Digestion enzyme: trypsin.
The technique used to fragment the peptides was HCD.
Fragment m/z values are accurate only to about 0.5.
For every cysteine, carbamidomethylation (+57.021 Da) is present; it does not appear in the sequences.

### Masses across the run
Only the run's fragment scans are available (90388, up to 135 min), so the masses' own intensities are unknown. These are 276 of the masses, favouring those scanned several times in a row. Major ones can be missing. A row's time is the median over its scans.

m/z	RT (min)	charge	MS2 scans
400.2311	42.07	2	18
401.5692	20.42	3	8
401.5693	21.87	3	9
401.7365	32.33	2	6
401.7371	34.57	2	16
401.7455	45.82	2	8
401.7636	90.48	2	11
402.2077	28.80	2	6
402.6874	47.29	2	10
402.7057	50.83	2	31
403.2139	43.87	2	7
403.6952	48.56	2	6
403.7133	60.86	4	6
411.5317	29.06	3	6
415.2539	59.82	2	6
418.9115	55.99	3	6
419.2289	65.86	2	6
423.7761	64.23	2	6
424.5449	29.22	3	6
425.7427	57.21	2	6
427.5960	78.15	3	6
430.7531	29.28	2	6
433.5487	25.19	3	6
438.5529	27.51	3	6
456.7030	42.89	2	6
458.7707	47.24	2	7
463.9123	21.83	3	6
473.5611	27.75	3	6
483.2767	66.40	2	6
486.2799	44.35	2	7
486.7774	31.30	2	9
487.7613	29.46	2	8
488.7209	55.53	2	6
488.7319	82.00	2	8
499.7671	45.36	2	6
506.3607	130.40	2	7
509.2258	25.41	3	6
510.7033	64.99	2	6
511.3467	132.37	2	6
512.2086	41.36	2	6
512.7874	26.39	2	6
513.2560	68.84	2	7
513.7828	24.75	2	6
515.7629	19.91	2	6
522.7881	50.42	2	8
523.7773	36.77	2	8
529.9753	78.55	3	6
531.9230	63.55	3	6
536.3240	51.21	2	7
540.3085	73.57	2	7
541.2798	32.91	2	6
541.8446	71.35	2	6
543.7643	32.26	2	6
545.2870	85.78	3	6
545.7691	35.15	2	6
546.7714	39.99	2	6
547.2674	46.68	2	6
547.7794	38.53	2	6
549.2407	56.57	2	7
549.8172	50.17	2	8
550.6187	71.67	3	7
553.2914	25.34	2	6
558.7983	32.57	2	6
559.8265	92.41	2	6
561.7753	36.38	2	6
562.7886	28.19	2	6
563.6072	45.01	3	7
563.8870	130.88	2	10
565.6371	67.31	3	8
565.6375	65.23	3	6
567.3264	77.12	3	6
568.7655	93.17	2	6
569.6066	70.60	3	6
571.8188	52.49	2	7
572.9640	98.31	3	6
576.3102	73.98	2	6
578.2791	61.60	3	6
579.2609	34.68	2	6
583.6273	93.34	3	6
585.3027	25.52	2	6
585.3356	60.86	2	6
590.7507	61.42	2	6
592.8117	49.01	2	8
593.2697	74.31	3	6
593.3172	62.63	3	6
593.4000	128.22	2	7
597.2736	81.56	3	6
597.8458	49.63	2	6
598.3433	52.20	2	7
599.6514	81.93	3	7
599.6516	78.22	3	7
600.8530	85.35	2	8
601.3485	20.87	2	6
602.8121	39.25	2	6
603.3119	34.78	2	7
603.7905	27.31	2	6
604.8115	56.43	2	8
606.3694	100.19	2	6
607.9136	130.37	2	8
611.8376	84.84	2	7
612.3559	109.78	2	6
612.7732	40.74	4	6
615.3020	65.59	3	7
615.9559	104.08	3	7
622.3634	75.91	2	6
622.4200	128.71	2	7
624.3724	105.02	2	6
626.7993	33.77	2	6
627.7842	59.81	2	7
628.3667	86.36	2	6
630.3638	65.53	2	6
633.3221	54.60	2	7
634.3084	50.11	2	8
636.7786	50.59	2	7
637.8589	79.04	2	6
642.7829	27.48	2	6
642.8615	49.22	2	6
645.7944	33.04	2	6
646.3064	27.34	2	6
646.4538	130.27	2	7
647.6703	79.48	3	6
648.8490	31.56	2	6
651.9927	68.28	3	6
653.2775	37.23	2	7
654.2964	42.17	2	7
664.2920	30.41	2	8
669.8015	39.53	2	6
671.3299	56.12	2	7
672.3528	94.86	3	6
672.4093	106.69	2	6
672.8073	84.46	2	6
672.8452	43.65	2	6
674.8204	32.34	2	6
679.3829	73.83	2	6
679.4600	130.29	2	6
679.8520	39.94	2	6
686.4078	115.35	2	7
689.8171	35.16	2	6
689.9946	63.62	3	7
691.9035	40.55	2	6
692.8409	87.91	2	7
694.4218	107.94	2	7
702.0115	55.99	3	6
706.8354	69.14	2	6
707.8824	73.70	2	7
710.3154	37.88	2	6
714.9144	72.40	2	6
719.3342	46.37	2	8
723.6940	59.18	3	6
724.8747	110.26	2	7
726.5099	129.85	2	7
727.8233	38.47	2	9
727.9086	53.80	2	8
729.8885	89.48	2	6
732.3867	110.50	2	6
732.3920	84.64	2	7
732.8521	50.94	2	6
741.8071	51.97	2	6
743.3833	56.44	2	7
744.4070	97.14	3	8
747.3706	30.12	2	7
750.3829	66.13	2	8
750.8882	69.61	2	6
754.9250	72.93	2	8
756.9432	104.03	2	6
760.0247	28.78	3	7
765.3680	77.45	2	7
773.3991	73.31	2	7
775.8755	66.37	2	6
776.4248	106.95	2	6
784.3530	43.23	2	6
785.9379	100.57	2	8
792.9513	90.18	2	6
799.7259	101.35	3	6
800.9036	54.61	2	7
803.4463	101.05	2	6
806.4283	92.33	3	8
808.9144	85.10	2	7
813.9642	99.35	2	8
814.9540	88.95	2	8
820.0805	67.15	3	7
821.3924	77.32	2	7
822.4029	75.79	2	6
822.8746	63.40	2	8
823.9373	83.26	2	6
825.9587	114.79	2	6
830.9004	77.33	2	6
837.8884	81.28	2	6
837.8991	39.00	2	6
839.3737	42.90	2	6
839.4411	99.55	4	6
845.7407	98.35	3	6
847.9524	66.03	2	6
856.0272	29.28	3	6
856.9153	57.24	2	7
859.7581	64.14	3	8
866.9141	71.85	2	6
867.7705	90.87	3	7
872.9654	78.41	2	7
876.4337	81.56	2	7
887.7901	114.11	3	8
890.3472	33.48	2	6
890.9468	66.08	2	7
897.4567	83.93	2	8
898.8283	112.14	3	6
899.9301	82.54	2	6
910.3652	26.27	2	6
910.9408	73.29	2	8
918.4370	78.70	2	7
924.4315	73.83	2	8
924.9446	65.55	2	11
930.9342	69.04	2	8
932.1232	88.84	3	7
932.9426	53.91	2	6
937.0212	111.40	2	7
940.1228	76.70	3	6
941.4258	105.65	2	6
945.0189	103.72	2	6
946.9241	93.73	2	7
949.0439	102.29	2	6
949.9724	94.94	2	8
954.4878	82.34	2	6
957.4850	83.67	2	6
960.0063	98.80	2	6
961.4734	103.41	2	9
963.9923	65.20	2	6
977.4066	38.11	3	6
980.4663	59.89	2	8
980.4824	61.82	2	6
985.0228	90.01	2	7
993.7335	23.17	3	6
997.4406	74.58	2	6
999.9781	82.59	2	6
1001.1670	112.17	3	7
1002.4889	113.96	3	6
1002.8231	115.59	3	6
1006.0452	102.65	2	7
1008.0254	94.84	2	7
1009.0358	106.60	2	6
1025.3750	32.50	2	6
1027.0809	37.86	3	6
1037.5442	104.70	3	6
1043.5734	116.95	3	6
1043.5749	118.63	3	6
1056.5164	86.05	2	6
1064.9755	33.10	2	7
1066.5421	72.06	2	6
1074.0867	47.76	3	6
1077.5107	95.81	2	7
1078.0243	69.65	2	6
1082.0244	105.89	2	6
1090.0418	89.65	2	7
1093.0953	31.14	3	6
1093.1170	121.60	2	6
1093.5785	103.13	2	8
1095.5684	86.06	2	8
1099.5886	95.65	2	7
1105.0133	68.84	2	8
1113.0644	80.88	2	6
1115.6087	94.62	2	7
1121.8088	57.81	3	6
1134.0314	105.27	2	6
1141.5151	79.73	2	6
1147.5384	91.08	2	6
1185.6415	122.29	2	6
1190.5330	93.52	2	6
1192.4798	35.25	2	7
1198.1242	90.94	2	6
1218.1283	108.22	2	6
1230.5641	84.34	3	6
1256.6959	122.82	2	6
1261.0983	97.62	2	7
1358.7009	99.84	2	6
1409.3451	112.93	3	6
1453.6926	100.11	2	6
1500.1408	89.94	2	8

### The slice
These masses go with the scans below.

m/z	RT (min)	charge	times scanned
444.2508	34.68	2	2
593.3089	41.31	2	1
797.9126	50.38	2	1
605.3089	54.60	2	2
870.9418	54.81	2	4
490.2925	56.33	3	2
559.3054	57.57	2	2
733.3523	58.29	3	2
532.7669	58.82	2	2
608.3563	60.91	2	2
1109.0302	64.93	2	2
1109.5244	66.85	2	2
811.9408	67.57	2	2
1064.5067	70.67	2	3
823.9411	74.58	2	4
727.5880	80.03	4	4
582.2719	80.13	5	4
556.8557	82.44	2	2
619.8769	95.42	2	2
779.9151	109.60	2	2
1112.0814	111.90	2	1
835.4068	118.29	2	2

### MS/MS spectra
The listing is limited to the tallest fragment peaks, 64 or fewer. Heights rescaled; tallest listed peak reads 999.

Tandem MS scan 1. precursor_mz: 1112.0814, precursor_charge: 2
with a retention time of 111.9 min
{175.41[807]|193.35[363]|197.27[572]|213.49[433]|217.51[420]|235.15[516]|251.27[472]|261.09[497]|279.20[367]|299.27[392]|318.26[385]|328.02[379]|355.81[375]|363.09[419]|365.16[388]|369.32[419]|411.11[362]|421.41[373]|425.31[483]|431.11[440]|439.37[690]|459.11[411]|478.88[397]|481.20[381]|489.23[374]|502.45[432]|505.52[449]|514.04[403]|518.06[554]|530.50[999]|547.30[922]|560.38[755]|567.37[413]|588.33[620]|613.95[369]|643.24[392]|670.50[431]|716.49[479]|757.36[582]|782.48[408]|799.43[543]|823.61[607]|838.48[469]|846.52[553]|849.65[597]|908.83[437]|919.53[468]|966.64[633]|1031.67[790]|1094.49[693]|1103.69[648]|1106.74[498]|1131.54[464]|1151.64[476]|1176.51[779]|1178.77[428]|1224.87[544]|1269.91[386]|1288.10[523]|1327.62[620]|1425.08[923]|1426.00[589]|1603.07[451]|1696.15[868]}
ID: unknown

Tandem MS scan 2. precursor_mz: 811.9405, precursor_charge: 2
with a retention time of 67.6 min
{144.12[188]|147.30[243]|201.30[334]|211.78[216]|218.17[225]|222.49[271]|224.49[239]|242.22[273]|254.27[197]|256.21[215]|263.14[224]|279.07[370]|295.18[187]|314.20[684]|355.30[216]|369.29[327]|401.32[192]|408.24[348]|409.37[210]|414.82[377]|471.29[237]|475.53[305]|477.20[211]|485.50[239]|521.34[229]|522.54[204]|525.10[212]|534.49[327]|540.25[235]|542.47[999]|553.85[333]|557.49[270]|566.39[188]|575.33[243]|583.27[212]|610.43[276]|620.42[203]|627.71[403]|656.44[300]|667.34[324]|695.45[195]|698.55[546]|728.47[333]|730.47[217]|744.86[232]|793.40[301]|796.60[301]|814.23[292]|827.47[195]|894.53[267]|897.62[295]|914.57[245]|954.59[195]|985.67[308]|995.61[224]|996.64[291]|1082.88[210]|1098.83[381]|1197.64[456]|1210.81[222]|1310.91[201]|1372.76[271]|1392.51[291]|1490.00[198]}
ID: GPSALVLAQEDPAGVAK
Conf.: almost certain, 99%
Lower-ranked matches: none
Ions assigned: 147.30 is y1, 218.17 is y2, 242.22 is b3, 295.18 is b4-H2O, 408.24 is b5-H2O, 542.47 is y6, 610.43 is a7, 620.42 is b7-H2O, 897.62 is y9-NH3, 914.57 is y9, 985.67 is y10, 1098.83 is y11, 1197.64 is y12, 1310.91 is y13

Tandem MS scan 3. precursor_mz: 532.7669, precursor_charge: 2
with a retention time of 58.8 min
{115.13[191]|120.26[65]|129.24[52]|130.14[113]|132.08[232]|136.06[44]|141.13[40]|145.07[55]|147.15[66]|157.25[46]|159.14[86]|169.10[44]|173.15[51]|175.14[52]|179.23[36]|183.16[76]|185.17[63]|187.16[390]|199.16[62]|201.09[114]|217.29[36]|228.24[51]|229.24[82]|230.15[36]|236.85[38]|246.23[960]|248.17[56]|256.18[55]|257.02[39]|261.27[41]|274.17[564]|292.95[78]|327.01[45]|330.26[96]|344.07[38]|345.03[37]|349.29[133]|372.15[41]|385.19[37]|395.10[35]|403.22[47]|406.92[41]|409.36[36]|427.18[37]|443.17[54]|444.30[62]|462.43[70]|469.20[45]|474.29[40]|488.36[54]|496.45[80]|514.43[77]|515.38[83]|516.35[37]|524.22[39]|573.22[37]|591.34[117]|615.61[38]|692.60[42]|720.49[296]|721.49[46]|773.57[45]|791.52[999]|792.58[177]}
ID: SWAEELTTK
Conf.: almost certain, 99%
Lower-ranked matches: none
Ions assigned: 130.14 is y1-NH3, 147.15 is y1, 159.14 is immonium W, 246.23 is a2, 248.17 is y2, 256.18 is b2-H2O, 274.17 is b2, 349.29 is y3, 444.30 is y4-H2O, 462.43 is y4, 474.29 is b4, 591.34 is y5, 720.49 is y6, 721.49 is y6 M+1, 773.57 is y7-H2O, 791.52 is y7, 792.58 is y7 M+1

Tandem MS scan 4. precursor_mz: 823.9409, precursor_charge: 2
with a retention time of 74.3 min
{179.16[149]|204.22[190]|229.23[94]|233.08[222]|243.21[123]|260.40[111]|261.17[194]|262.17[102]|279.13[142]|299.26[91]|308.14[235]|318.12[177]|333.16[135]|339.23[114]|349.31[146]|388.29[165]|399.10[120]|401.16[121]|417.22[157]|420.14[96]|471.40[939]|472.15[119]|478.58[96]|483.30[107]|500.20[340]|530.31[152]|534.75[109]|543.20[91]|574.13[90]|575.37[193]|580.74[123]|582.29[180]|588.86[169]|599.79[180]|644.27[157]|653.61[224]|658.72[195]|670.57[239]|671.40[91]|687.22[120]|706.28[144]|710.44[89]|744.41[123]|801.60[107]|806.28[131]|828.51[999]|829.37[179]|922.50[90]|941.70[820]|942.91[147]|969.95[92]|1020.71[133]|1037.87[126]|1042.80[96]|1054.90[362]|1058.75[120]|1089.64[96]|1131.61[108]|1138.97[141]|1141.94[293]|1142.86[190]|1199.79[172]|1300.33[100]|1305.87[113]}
ID: STGPYSLITQQPLGGK
Conf.: almost certain, 99%
Lower-ranked matches: none
Ions assigned: 204.22 is y2, 243.21 is y3-H2O, 261.17 is y3, 471.40 is y5, 575.37 is b6-H2O, 706.28 is b7, 710.44 is y7-NH3, 801.60 is b8-H2O, 828.51 is y8, 829.37 is y8 M+1, 941.70 is y9, 1054.90 is y10, 1141.94 is y11, 1142.86 is y11 M+1

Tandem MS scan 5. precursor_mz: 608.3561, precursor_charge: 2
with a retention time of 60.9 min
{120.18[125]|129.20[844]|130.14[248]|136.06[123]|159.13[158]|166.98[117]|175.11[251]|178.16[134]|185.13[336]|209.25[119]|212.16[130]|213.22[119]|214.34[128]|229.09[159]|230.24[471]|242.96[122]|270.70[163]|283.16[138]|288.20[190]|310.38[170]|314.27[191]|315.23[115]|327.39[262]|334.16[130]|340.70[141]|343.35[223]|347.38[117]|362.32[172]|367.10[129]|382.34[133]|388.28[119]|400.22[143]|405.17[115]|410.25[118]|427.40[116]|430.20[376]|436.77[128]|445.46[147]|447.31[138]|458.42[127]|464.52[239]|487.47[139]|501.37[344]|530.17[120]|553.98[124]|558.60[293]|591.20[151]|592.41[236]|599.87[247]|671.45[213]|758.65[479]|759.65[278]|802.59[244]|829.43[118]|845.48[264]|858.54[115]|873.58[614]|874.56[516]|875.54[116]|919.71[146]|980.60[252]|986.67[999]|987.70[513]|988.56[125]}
ID: TKLDSLAQALR
Conf.: almost certain, 99%
Lower-ranked matches: none
Ions assigned: 175.11 is y1, 212.16 is b2-H2O, 230.24 is b2, 288.20 is y2, 343.35 is b3, 458.42 is b4, 487.47 is y4, 671.45 is y6, 758.65 is y7, 759.65 is y7 M+1, 873.58 is y8, 986.67 is y9, 987.70 is y9 M+1

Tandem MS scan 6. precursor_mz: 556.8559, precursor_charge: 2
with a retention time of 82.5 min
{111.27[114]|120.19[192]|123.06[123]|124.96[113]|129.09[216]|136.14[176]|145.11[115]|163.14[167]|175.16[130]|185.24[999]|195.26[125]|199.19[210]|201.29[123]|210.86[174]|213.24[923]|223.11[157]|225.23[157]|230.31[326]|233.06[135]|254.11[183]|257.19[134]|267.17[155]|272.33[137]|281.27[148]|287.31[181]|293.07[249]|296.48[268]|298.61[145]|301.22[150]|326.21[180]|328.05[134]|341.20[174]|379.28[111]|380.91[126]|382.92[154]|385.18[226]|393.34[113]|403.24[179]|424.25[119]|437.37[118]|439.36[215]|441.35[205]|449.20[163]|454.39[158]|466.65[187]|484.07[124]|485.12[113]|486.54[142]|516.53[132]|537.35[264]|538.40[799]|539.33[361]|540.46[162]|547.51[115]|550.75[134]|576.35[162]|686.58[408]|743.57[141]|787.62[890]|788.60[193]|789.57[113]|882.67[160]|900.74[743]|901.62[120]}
ID: VLLTGILNAAK
Conf.: almost certain, 99%
Lower-ranked matches: none
Ions assigned: 185.24 is a2, 195.26 is b2-H2O, 213.24 is b2, 326.21 is b3, 403.24 is y4, 516.53 is y5, 686.58 is y7, 787.62 is y8, 788.60 is y8 M+1, 882.67 is y9-H2O, 900.74 is y9, 901.62 is y9 M+1

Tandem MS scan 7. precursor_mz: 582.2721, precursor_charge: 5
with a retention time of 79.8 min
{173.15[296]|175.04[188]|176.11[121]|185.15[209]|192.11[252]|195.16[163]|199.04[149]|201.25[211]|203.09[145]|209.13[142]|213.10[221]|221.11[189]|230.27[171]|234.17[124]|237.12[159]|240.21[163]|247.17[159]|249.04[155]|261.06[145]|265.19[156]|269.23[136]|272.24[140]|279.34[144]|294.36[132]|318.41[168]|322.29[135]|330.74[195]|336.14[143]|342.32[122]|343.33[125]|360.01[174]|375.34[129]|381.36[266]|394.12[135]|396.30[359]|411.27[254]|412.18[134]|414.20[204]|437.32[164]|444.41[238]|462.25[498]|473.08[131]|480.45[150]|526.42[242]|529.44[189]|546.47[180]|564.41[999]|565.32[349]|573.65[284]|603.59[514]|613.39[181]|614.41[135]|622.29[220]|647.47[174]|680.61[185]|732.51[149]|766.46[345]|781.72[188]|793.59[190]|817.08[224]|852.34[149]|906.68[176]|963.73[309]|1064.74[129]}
ID: YTFSNPDEALHAVEQGEIDHQDHVR
Conf.: highly likely, 90%
Lower-ranked matches: none
Ions assigned: 175.04 is y1, 237.12 is a2, 247.17 is b2-H2O, 265.19 is b2, 394.12 is b3-H2O or y3-NH3, 396.30 is y6++, 411.27 is y3, 526.42 is y4, 603.59 is y10++, 613.39 is b5, 781.72 is y13++, 817.08 is y14++

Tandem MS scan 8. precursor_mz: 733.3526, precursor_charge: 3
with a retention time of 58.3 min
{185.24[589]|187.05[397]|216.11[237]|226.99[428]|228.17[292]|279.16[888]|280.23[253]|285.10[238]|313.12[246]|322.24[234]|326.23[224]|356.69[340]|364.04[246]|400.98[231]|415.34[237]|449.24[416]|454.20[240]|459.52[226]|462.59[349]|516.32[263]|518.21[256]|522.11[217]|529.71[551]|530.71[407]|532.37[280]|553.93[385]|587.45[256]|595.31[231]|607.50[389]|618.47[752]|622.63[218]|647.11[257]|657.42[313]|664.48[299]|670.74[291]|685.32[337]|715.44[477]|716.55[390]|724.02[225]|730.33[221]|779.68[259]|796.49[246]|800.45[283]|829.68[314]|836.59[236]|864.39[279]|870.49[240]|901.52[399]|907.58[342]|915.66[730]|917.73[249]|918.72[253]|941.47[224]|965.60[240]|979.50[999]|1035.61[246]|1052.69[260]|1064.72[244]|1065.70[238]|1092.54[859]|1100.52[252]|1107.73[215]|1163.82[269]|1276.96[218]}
ID: LAIAHSADQQALN[Deamidated]GGQM[Oxidation]GWGR
Conf.: highly likely, 95%
Lower-ranked matches: none
Ions assigned: 185.24 is b2, 518.21 is b10++, 553.93 is b11++, 664.48 is b7, 864.39 is y8, 907.58 is b9, 915.66 is y17++, 979.50 is y9, 1035.61 is b10, 1092.54 is y10

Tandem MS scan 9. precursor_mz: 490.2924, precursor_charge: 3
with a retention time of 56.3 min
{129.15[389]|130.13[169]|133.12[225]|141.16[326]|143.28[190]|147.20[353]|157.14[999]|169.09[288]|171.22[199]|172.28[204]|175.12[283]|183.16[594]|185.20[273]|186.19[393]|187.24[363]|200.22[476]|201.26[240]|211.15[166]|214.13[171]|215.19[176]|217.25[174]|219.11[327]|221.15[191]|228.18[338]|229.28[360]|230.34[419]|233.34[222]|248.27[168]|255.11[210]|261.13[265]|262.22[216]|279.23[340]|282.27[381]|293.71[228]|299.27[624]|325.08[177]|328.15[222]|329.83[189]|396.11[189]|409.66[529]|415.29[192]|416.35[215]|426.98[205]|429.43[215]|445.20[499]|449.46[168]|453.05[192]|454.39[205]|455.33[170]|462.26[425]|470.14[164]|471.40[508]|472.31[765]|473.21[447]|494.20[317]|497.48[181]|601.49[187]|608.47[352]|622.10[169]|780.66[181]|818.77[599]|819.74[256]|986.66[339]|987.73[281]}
ID: AIQGLPAPLHPGAVK
Conf.: almost certain, 99%
Lower-ranked matches: none
Ions assigned: 129.15 is y1-H2O, 147.20 is y1, 185.20 is b2, 228.18 is y2-H2O, 299.27 is y3-H2O, 329.83 is y10+++, 409.66 is y8++, 445.20 is y9++, 454.39 is y5-NH3, 471.40 is y5, 494.20 is y10++, 608.47 is y6, 986.66 is y10

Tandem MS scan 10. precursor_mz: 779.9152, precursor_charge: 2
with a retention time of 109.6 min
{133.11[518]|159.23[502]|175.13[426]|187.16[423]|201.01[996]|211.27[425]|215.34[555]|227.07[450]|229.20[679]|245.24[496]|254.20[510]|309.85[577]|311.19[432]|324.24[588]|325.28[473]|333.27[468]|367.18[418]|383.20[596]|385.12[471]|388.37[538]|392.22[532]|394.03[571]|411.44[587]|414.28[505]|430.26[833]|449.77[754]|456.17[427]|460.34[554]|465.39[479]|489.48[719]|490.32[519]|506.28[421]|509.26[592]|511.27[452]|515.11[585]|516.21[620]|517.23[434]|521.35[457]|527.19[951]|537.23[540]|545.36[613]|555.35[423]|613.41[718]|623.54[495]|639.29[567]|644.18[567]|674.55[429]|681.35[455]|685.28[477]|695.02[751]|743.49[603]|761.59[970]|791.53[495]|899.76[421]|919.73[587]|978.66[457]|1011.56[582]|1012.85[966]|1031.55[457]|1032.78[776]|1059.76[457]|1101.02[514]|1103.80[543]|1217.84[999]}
ID: DLLNALQFVDAPSR
Conf.: almost certain, 99%
Lower-ranked matches: none
Ions assigned: 175.13 is y1, 229.20 is b2, 324.24 is b3-H2O, 430.26 is y4, 456.17 is b4, 460.34 is y8++, 527.19 is b5, 545.36 is y5, 791.53 is y7, 919.73 is y8, 1032.78 is y9, 1103.80 is y10, 1217.84 is y11

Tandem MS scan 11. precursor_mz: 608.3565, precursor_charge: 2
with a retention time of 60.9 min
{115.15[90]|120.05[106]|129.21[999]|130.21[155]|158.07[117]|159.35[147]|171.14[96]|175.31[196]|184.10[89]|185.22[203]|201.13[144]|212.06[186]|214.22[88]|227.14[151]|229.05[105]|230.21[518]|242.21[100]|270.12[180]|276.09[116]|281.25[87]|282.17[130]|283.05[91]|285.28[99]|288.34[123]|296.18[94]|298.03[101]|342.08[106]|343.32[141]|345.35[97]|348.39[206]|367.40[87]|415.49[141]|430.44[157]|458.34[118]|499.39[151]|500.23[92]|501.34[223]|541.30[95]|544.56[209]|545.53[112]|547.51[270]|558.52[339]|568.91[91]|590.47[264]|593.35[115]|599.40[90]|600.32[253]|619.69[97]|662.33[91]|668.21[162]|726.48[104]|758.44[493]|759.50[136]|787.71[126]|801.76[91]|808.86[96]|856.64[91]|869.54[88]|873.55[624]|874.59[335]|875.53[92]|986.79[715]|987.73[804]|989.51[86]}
The same precursor as scan 5 and at about the same time. Recurring here: that scan's b2, b3, b4, y1, y2, y7, y8 and y9.
ID: TKLDSLAQALR
Conf.: almost certain, 99%
Lower-ranked matches: none
Ions assigned: 175.31 is y1, 230.21 is b2, 288.34 is y2, 343.32 is b3, 430.44 is a4, 458.34 is b4, 558.52 is y5, 599.40 is parent-H2O++, 758.44 is y7, 759.50 is y7 M+1, 873.55 is y8, 874.59 is y8 M+1, 986.79 is y9

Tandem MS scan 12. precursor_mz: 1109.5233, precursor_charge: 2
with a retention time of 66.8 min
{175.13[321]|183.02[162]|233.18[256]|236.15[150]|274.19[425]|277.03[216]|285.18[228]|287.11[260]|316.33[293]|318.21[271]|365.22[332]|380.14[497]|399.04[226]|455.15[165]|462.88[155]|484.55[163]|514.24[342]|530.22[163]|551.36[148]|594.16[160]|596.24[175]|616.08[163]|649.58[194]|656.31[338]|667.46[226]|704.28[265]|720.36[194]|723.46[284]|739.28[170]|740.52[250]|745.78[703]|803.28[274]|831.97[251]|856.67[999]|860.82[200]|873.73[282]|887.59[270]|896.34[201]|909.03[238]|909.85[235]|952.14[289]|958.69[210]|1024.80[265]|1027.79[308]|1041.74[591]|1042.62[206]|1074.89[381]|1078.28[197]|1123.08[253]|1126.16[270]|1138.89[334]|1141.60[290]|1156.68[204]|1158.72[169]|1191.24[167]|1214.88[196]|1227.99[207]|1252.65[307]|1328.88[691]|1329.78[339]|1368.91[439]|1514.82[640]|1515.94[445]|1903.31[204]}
ID: SGGNPYGASVTAN[Deamidated]GQPLLENDR
Conf.: highly likely, 85%
Lower-ranked matches: another sequence or form [less likely, 15%]
Ions assigned: 175.13 is y1, 316.33 is b4, 856.67 is y7, 952.14 is y18++, 1041.74 is y9, 1042.62 is y9 M+1, 1156.68 is y10, 1328.88 is y12, 1329.78 is y12 M+1, 1514.82 is y14, 1515.94 is y14 M+1

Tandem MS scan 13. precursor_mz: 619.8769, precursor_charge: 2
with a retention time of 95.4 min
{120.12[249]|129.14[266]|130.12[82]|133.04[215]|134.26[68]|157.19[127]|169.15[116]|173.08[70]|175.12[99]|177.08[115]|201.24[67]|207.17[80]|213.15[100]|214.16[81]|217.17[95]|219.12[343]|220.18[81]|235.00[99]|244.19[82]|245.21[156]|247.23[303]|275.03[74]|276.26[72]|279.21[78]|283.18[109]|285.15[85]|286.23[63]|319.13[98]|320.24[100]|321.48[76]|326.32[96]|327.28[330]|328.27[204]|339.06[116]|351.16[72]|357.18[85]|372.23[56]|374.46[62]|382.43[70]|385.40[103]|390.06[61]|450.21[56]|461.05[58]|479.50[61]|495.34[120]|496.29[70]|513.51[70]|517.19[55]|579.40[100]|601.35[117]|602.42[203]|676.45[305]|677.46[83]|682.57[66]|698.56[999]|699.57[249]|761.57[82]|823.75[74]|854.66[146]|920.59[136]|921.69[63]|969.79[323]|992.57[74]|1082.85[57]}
ID: GVLDGVPVLLTR
Conf.: almost certain, 99%
Lower-ranked matches: none
Ions assigned: 129.14 is a2, 157.19 is b2, 175.12 is y1, 357.18 is a4, 372.23 is y3-NH3, 385.40 is b4, 513.51 is a6, 601.35 is y5, 698.56 is y6, 699.57 is y6 M+1, 854.66 is y8, 969.79 is y9, 1082.85 is y10

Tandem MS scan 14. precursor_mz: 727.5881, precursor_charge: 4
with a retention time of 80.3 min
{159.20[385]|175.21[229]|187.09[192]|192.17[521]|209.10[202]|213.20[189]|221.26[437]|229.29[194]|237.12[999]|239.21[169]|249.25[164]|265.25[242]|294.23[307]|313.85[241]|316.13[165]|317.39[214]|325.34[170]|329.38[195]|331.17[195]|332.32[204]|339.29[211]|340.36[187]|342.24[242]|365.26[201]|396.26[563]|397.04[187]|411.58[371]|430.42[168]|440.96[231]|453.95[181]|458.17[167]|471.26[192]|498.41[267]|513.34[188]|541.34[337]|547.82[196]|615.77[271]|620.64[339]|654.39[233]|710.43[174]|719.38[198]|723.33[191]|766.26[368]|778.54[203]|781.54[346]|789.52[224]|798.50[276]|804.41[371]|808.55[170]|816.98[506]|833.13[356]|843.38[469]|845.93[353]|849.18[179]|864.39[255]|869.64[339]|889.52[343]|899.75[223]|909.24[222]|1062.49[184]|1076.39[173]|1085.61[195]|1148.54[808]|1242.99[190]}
The same neutral mass as scan 7, at another charge and at about the same time. The peaks in common include scan 7's b2, y1, y3, y6++, y13++ and y14++.
ID: YTFSNPDEALHAVEQGEIDHQDHVR
Conf.: almost certain, 99%
Lower-ranked matches: none
Ions assigned: 175.21 is y1, 237.12 is a2, 265.25 is b2, 396.26 is y6++, 411.58 is y3, 453.95 is y7++, 654.39 is y5, 710.43 is b6, 781.54 is y13++, 816.98 is y14++, 833.13 is y22+++ or b22+++, 1148.54 is y9 or y20++

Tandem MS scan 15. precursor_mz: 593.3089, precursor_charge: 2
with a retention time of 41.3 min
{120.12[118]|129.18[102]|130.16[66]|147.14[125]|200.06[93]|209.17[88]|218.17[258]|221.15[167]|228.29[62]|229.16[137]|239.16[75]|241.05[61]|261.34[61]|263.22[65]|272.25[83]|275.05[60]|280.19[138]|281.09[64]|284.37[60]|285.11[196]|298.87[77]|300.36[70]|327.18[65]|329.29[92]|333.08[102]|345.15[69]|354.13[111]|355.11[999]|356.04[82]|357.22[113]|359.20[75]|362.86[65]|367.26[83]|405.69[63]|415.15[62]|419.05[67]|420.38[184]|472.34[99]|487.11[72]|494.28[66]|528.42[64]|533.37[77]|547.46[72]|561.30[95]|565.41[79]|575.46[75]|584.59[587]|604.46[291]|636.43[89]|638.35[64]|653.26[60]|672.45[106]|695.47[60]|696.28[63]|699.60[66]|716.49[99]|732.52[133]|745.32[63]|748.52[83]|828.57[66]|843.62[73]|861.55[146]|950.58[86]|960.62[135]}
ID: QPVEQALSDAK
Conf.: almost certain, 99%
Lower-ranked matches: none
Ions assigned: 129.18 is y1-H2O, 147.14 is y1, 209.17 is b2-NH3, 218.17 is y2, 420.38 is y4, 533.37 is y5, 565.41 is b5-NH3, 584.59 is parent-H2O++, 604.46 is y6, 636.43 is b6-NH3, 732.52 is y7, 748.52 is b7-H2O, 843.62 is y8-H2O, 861.55 is y8, 950.58 is b9-H2O, 960.62 is y9

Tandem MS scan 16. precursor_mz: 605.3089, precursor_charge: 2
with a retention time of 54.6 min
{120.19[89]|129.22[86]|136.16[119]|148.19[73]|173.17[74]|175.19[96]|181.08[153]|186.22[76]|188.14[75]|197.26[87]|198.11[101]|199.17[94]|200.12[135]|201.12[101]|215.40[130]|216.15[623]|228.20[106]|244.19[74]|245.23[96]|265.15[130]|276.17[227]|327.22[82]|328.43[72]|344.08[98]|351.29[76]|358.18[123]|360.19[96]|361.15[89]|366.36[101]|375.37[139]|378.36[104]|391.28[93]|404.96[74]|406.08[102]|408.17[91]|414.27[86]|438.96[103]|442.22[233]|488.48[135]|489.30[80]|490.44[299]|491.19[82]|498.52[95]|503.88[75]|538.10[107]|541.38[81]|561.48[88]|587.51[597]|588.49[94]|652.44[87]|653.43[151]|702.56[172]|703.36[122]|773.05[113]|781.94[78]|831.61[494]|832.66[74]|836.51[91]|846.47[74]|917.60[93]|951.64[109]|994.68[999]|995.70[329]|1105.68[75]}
ID: SQYEDVLVTR
Conf.: almost certain, 99%
Lower-ranked matches: none
Ions assigned: 136.16 is immonium Y, 175.19 is y1, 188.14 is a2, 216.15 is b2, 276.17 is y2, 351.29 is a3, 375.37 is y3, 488.48 is y4, 587.51 is y5, 588.49 is y5 M+1, 702.56 is y6, 831.61 is y7, 832.66 is y7 M+1, 917.60 is b8-NH3, 994.68 is y8, 995.70 is y8 M+1, 1105.68 is y9-NH3

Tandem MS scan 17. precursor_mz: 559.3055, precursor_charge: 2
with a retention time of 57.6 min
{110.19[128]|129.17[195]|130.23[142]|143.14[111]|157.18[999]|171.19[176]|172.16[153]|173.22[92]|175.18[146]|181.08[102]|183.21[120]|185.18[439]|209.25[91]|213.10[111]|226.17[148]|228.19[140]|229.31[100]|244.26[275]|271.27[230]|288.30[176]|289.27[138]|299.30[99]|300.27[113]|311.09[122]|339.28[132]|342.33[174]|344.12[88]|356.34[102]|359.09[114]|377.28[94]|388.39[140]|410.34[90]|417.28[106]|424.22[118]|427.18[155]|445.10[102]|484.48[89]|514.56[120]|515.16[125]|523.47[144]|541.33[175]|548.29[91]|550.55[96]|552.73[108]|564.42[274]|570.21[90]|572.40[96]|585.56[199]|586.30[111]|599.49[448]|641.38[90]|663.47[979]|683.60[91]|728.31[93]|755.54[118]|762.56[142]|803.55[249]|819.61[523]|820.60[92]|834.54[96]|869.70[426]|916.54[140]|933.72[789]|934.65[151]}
ID: ALNGVVM[Oxidation]ELR
Conf.: almost certain, 99%
Lower-ranked matches: none
Ions assigned: 157.18 is a2 or y1-H2O, 175.18 is y1, 185.18 is b2, 271.27 is a3 or y2-NH3, 288.30 is y2, 299.30 is b3, 339.28 is b4-NH3, 356.34 is b4, 410.34 is y7++, 417.28 is y3, 550.55 is parent-H2O++, 564.42 is y4, 663.47 is y5, 762.56 is y6, 819.61 is y7, 820.60 is y7 M+1, 916.54 is y8-NH3, 933.72 is y8, 934.65 is y8 M+1

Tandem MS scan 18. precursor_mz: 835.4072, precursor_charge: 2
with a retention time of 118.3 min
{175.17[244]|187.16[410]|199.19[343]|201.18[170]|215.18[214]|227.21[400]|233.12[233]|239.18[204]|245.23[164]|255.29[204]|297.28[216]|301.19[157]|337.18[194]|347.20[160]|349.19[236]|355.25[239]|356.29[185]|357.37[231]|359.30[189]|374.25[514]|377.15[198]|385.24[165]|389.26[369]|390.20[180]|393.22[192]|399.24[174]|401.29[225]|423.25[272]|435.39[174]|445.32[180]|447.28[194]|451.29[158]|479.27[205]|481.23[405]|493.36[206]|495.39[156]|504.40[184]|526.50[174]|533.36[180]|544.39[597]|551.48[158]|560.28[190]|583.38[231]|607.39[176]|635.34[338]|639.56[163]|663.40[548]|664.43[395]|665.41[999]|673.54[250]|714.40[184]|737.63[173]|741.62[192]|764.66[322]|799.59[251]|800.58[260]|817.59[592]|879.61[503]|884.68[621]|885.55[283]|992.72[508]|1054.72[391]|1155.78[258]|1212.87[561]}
ID: DVDQGYLDFLDTLR
Conf.: highly likely, 90%
Lower-ranked matches: none
Ions assigned: 175.17 is y1, 187.16 is a2, 215.18 is b2, 389.26 is y3, 504.40 is y4, 764.66 is y6, 879.61 is y7, 992.72 is y8, 1155.78 is y9, 1212.87 is y10

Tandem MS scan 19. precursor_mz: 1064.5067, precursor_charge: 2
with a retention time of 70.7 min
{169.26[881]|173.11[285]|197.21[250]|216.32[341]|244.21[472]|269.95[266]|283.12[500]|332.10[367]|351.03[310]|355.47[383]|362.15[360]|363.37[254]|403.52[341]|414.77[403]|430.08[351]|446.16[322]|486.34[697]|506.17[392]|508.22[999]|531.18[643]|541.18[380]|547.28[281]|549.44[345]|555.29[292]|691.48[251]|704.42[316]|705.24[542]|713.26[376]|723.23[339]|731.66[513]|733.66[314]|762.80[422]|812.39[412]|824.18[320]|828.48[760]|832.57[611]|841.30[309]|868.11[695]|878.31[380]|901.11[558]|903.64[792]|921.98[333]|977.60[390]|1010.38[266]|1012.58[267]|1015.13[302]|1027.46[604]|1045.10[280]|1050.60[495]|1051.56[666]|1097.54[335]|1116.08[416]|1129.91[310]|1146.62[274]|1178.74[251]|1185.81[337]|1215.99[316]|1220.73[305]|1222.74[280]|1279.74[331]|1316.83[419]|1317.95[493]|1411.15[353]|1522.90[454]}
ID: VYTDGAGM[Oxidation]PGIFAVQQDASGK
Conf.: highly likely, 90%
Lower-ranked matches: none
Ions assigned: 362.15 is y4, 733.66 is y7, 832.57 is y8, 903.64 is y9, 1015.13 is y20++, 1050.60 is y10, 1146.62 is y11-NH3, 1220.73 is y12, 1317.95 is y13

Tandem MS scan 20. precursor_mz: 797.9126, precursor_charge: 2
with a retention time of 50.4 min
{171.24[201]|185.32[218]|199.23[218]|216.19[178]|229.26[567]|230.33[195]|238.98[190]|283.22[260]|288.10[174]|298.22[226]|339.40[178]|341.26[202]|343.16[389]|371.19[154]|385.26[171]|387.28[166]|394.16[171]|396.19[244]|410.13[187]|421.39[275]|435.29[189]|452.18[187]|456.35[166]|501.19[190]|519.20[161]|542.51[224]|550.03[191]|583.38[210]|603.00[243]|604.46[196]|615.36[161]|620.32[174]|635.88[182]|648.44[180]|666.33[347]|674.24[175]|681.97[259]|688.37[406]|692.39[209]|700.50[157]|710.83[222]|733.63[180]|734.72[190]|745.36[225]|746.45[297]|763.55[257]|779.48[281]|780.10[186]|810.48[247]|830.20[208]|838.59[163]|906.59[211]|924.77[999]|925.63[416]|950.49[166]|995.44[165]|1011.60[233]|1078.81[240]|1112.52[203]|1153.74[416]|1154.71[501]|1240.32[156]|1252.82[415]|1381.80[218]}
ID: AEAAVSAAPNNPDVLR
Conf.: highly likely, 90%
Lower-ranked matches: none
Ions assigned: 288.10 is y2, 343.16 is b4, 387.28 is y3, 810.48 is y7-NH3, 906.59 is y8-H2O, 924.77 is y8, 925.63 is y8 M+1, 995.44 is y9, 1153.74 is y11, 1252.82 is y12

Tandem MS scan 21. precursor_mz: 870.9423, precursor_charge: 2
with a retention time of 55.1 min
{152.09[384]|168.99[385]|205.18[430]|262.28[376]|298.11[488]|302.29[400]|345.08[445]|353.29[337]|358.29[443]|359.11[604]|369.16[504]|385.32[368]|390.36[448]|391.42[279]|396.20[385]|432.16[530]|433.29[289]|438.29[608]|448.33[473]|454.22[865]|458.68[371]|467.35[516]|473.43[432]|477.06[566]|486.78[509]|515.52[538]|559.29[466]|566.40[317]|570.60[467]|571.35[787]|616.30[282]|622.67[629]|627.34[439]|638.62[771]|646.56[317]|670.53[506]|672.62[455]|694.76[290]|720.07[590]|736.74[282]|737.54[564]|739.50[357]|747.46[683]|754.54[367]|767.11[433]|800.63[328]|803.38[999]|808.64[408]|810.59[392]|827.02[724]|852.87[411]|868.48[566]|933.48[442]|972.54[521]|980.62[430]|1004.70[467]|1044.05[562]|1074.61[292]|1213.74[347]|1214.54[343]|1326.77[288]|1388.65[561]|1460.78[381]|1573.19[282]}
ID: unknown

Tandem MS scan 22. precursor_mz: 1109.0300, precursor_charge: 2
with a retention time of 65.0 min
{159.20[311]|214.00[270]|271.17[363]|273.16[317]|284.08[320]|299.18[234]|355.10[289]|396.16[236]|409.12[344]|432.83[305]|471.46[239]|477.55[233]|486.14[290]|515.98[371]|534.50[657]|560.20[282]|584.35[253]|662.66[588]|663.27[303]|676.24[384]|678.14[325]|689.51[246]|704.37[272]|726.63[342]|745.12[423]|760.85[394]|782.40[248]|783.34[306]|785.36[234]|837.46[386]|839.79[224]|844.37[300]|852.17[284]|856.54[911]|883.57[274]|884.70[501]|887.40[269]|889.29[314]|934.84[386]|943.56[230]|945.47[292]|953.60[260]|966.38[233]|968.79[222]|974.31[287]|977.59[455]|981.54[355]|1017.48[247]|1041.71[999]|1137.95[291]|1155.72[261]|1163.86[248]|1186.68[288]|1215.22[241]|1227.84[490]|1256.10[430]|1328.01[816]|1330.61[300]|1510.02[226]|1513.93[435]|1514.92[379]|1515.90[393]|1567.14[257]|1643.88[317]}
ID: SGGNPYGASVTANGQPLLENDR
Conf.: about even, 60%
Lower-ranked matches: another sequence or form [about even, 40%]
Ions assigned: 299.18 is b4-NH3, 396.16 is b5-NH3, 704.37 is b8, 856.54 is y7, 1041.71 is y9, 1155.72 is y10, 1328.01 is y12, 1513.93 is y14, 1514.92 is y14 M+1

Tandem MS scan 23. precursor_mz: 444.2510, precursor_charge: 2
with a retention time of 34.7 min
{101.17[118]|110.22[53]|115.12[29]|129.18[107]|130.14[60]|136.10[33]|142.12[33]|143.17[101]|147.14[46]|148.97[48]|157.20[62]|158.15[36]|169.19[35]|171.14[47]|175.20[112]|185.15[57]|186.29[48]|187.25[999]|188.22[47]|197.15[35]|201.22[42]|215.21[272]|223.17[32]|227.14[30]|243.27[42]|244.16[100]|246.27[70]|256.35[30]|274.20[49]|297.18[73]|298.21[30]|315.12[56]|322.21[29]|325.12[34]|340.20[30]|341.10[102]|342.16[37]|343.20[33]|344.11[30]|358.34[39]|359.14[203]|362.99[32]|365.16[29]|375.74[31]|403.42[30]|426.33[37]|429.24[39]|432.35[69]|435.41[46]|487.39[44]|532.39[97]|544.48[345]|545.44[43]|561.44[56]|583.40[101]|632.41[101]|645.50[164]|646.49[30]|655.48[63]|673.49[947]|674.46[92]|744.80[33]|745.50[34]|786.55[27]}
ID: TLEGQLAR
Conf.: almost certain, 99%
Lower-ranked matches: none
Ions assigned: 157.20 is y1-H2O, 175.20 is y1, 187.25 is a2, 197.15 is b2-H2O, 215.21 is b2, 244.16 is y4++, 246.27 is y2, 359.14 is y3, 487.39 is y4, 544.48 is y5, 545.44 is y5 M+1, 655.48 is y6-H2O, 673.49 is y6, 674.46 is y6 M+1, 786.55 is y7

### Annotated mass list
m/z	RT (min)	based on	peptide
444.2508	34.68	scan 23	TLEGQLAR
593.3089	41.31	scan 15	QPVEQALSDAK
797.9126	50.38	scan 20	AEAAVSAAPNNPDVLR
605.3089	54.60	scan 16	SQYEDVLVTR
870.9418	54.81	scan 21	unknown
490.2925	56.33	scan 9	AIQGLPAPLHPGAVK
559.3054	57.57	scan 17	ALNGVVM[Oxidation]ELR
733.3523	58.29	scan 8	LAIAHSADQQALN[Deamidated]GGQM[Oxidation]GWGR
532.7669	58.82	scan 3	SWAEELTTK
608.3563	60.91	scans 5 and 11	TKLDSLAQALR
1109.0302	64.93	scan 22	SGGNPYGASVTANGQPLLENDR (uncertain)
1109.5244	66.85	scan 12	SGGNPYGASVTAN[Deamidated]GQPLLENDR
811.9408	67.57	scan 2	GPSALVLAQEDPAGVAK
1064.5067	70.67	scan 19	VYTDGAGM[Oxidation]PGIFAVQQDASGK
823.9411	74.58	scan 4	STGPYSLITQQPLGGK
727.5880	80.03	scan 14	YTFSNPDEALHAVEQGEIDHQDHVR
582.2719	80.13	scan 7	YTFSNPDEALHAVEQGEIDHQDHVR
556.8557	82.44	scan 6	VLLTGILNAAK
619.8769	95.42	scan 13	GVLDGVPVLLTR
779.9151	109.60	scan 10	DLLNALQFVDAPSR
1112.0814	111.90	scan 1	unknown
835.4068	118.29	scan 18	DVDQGYLDFLDTLR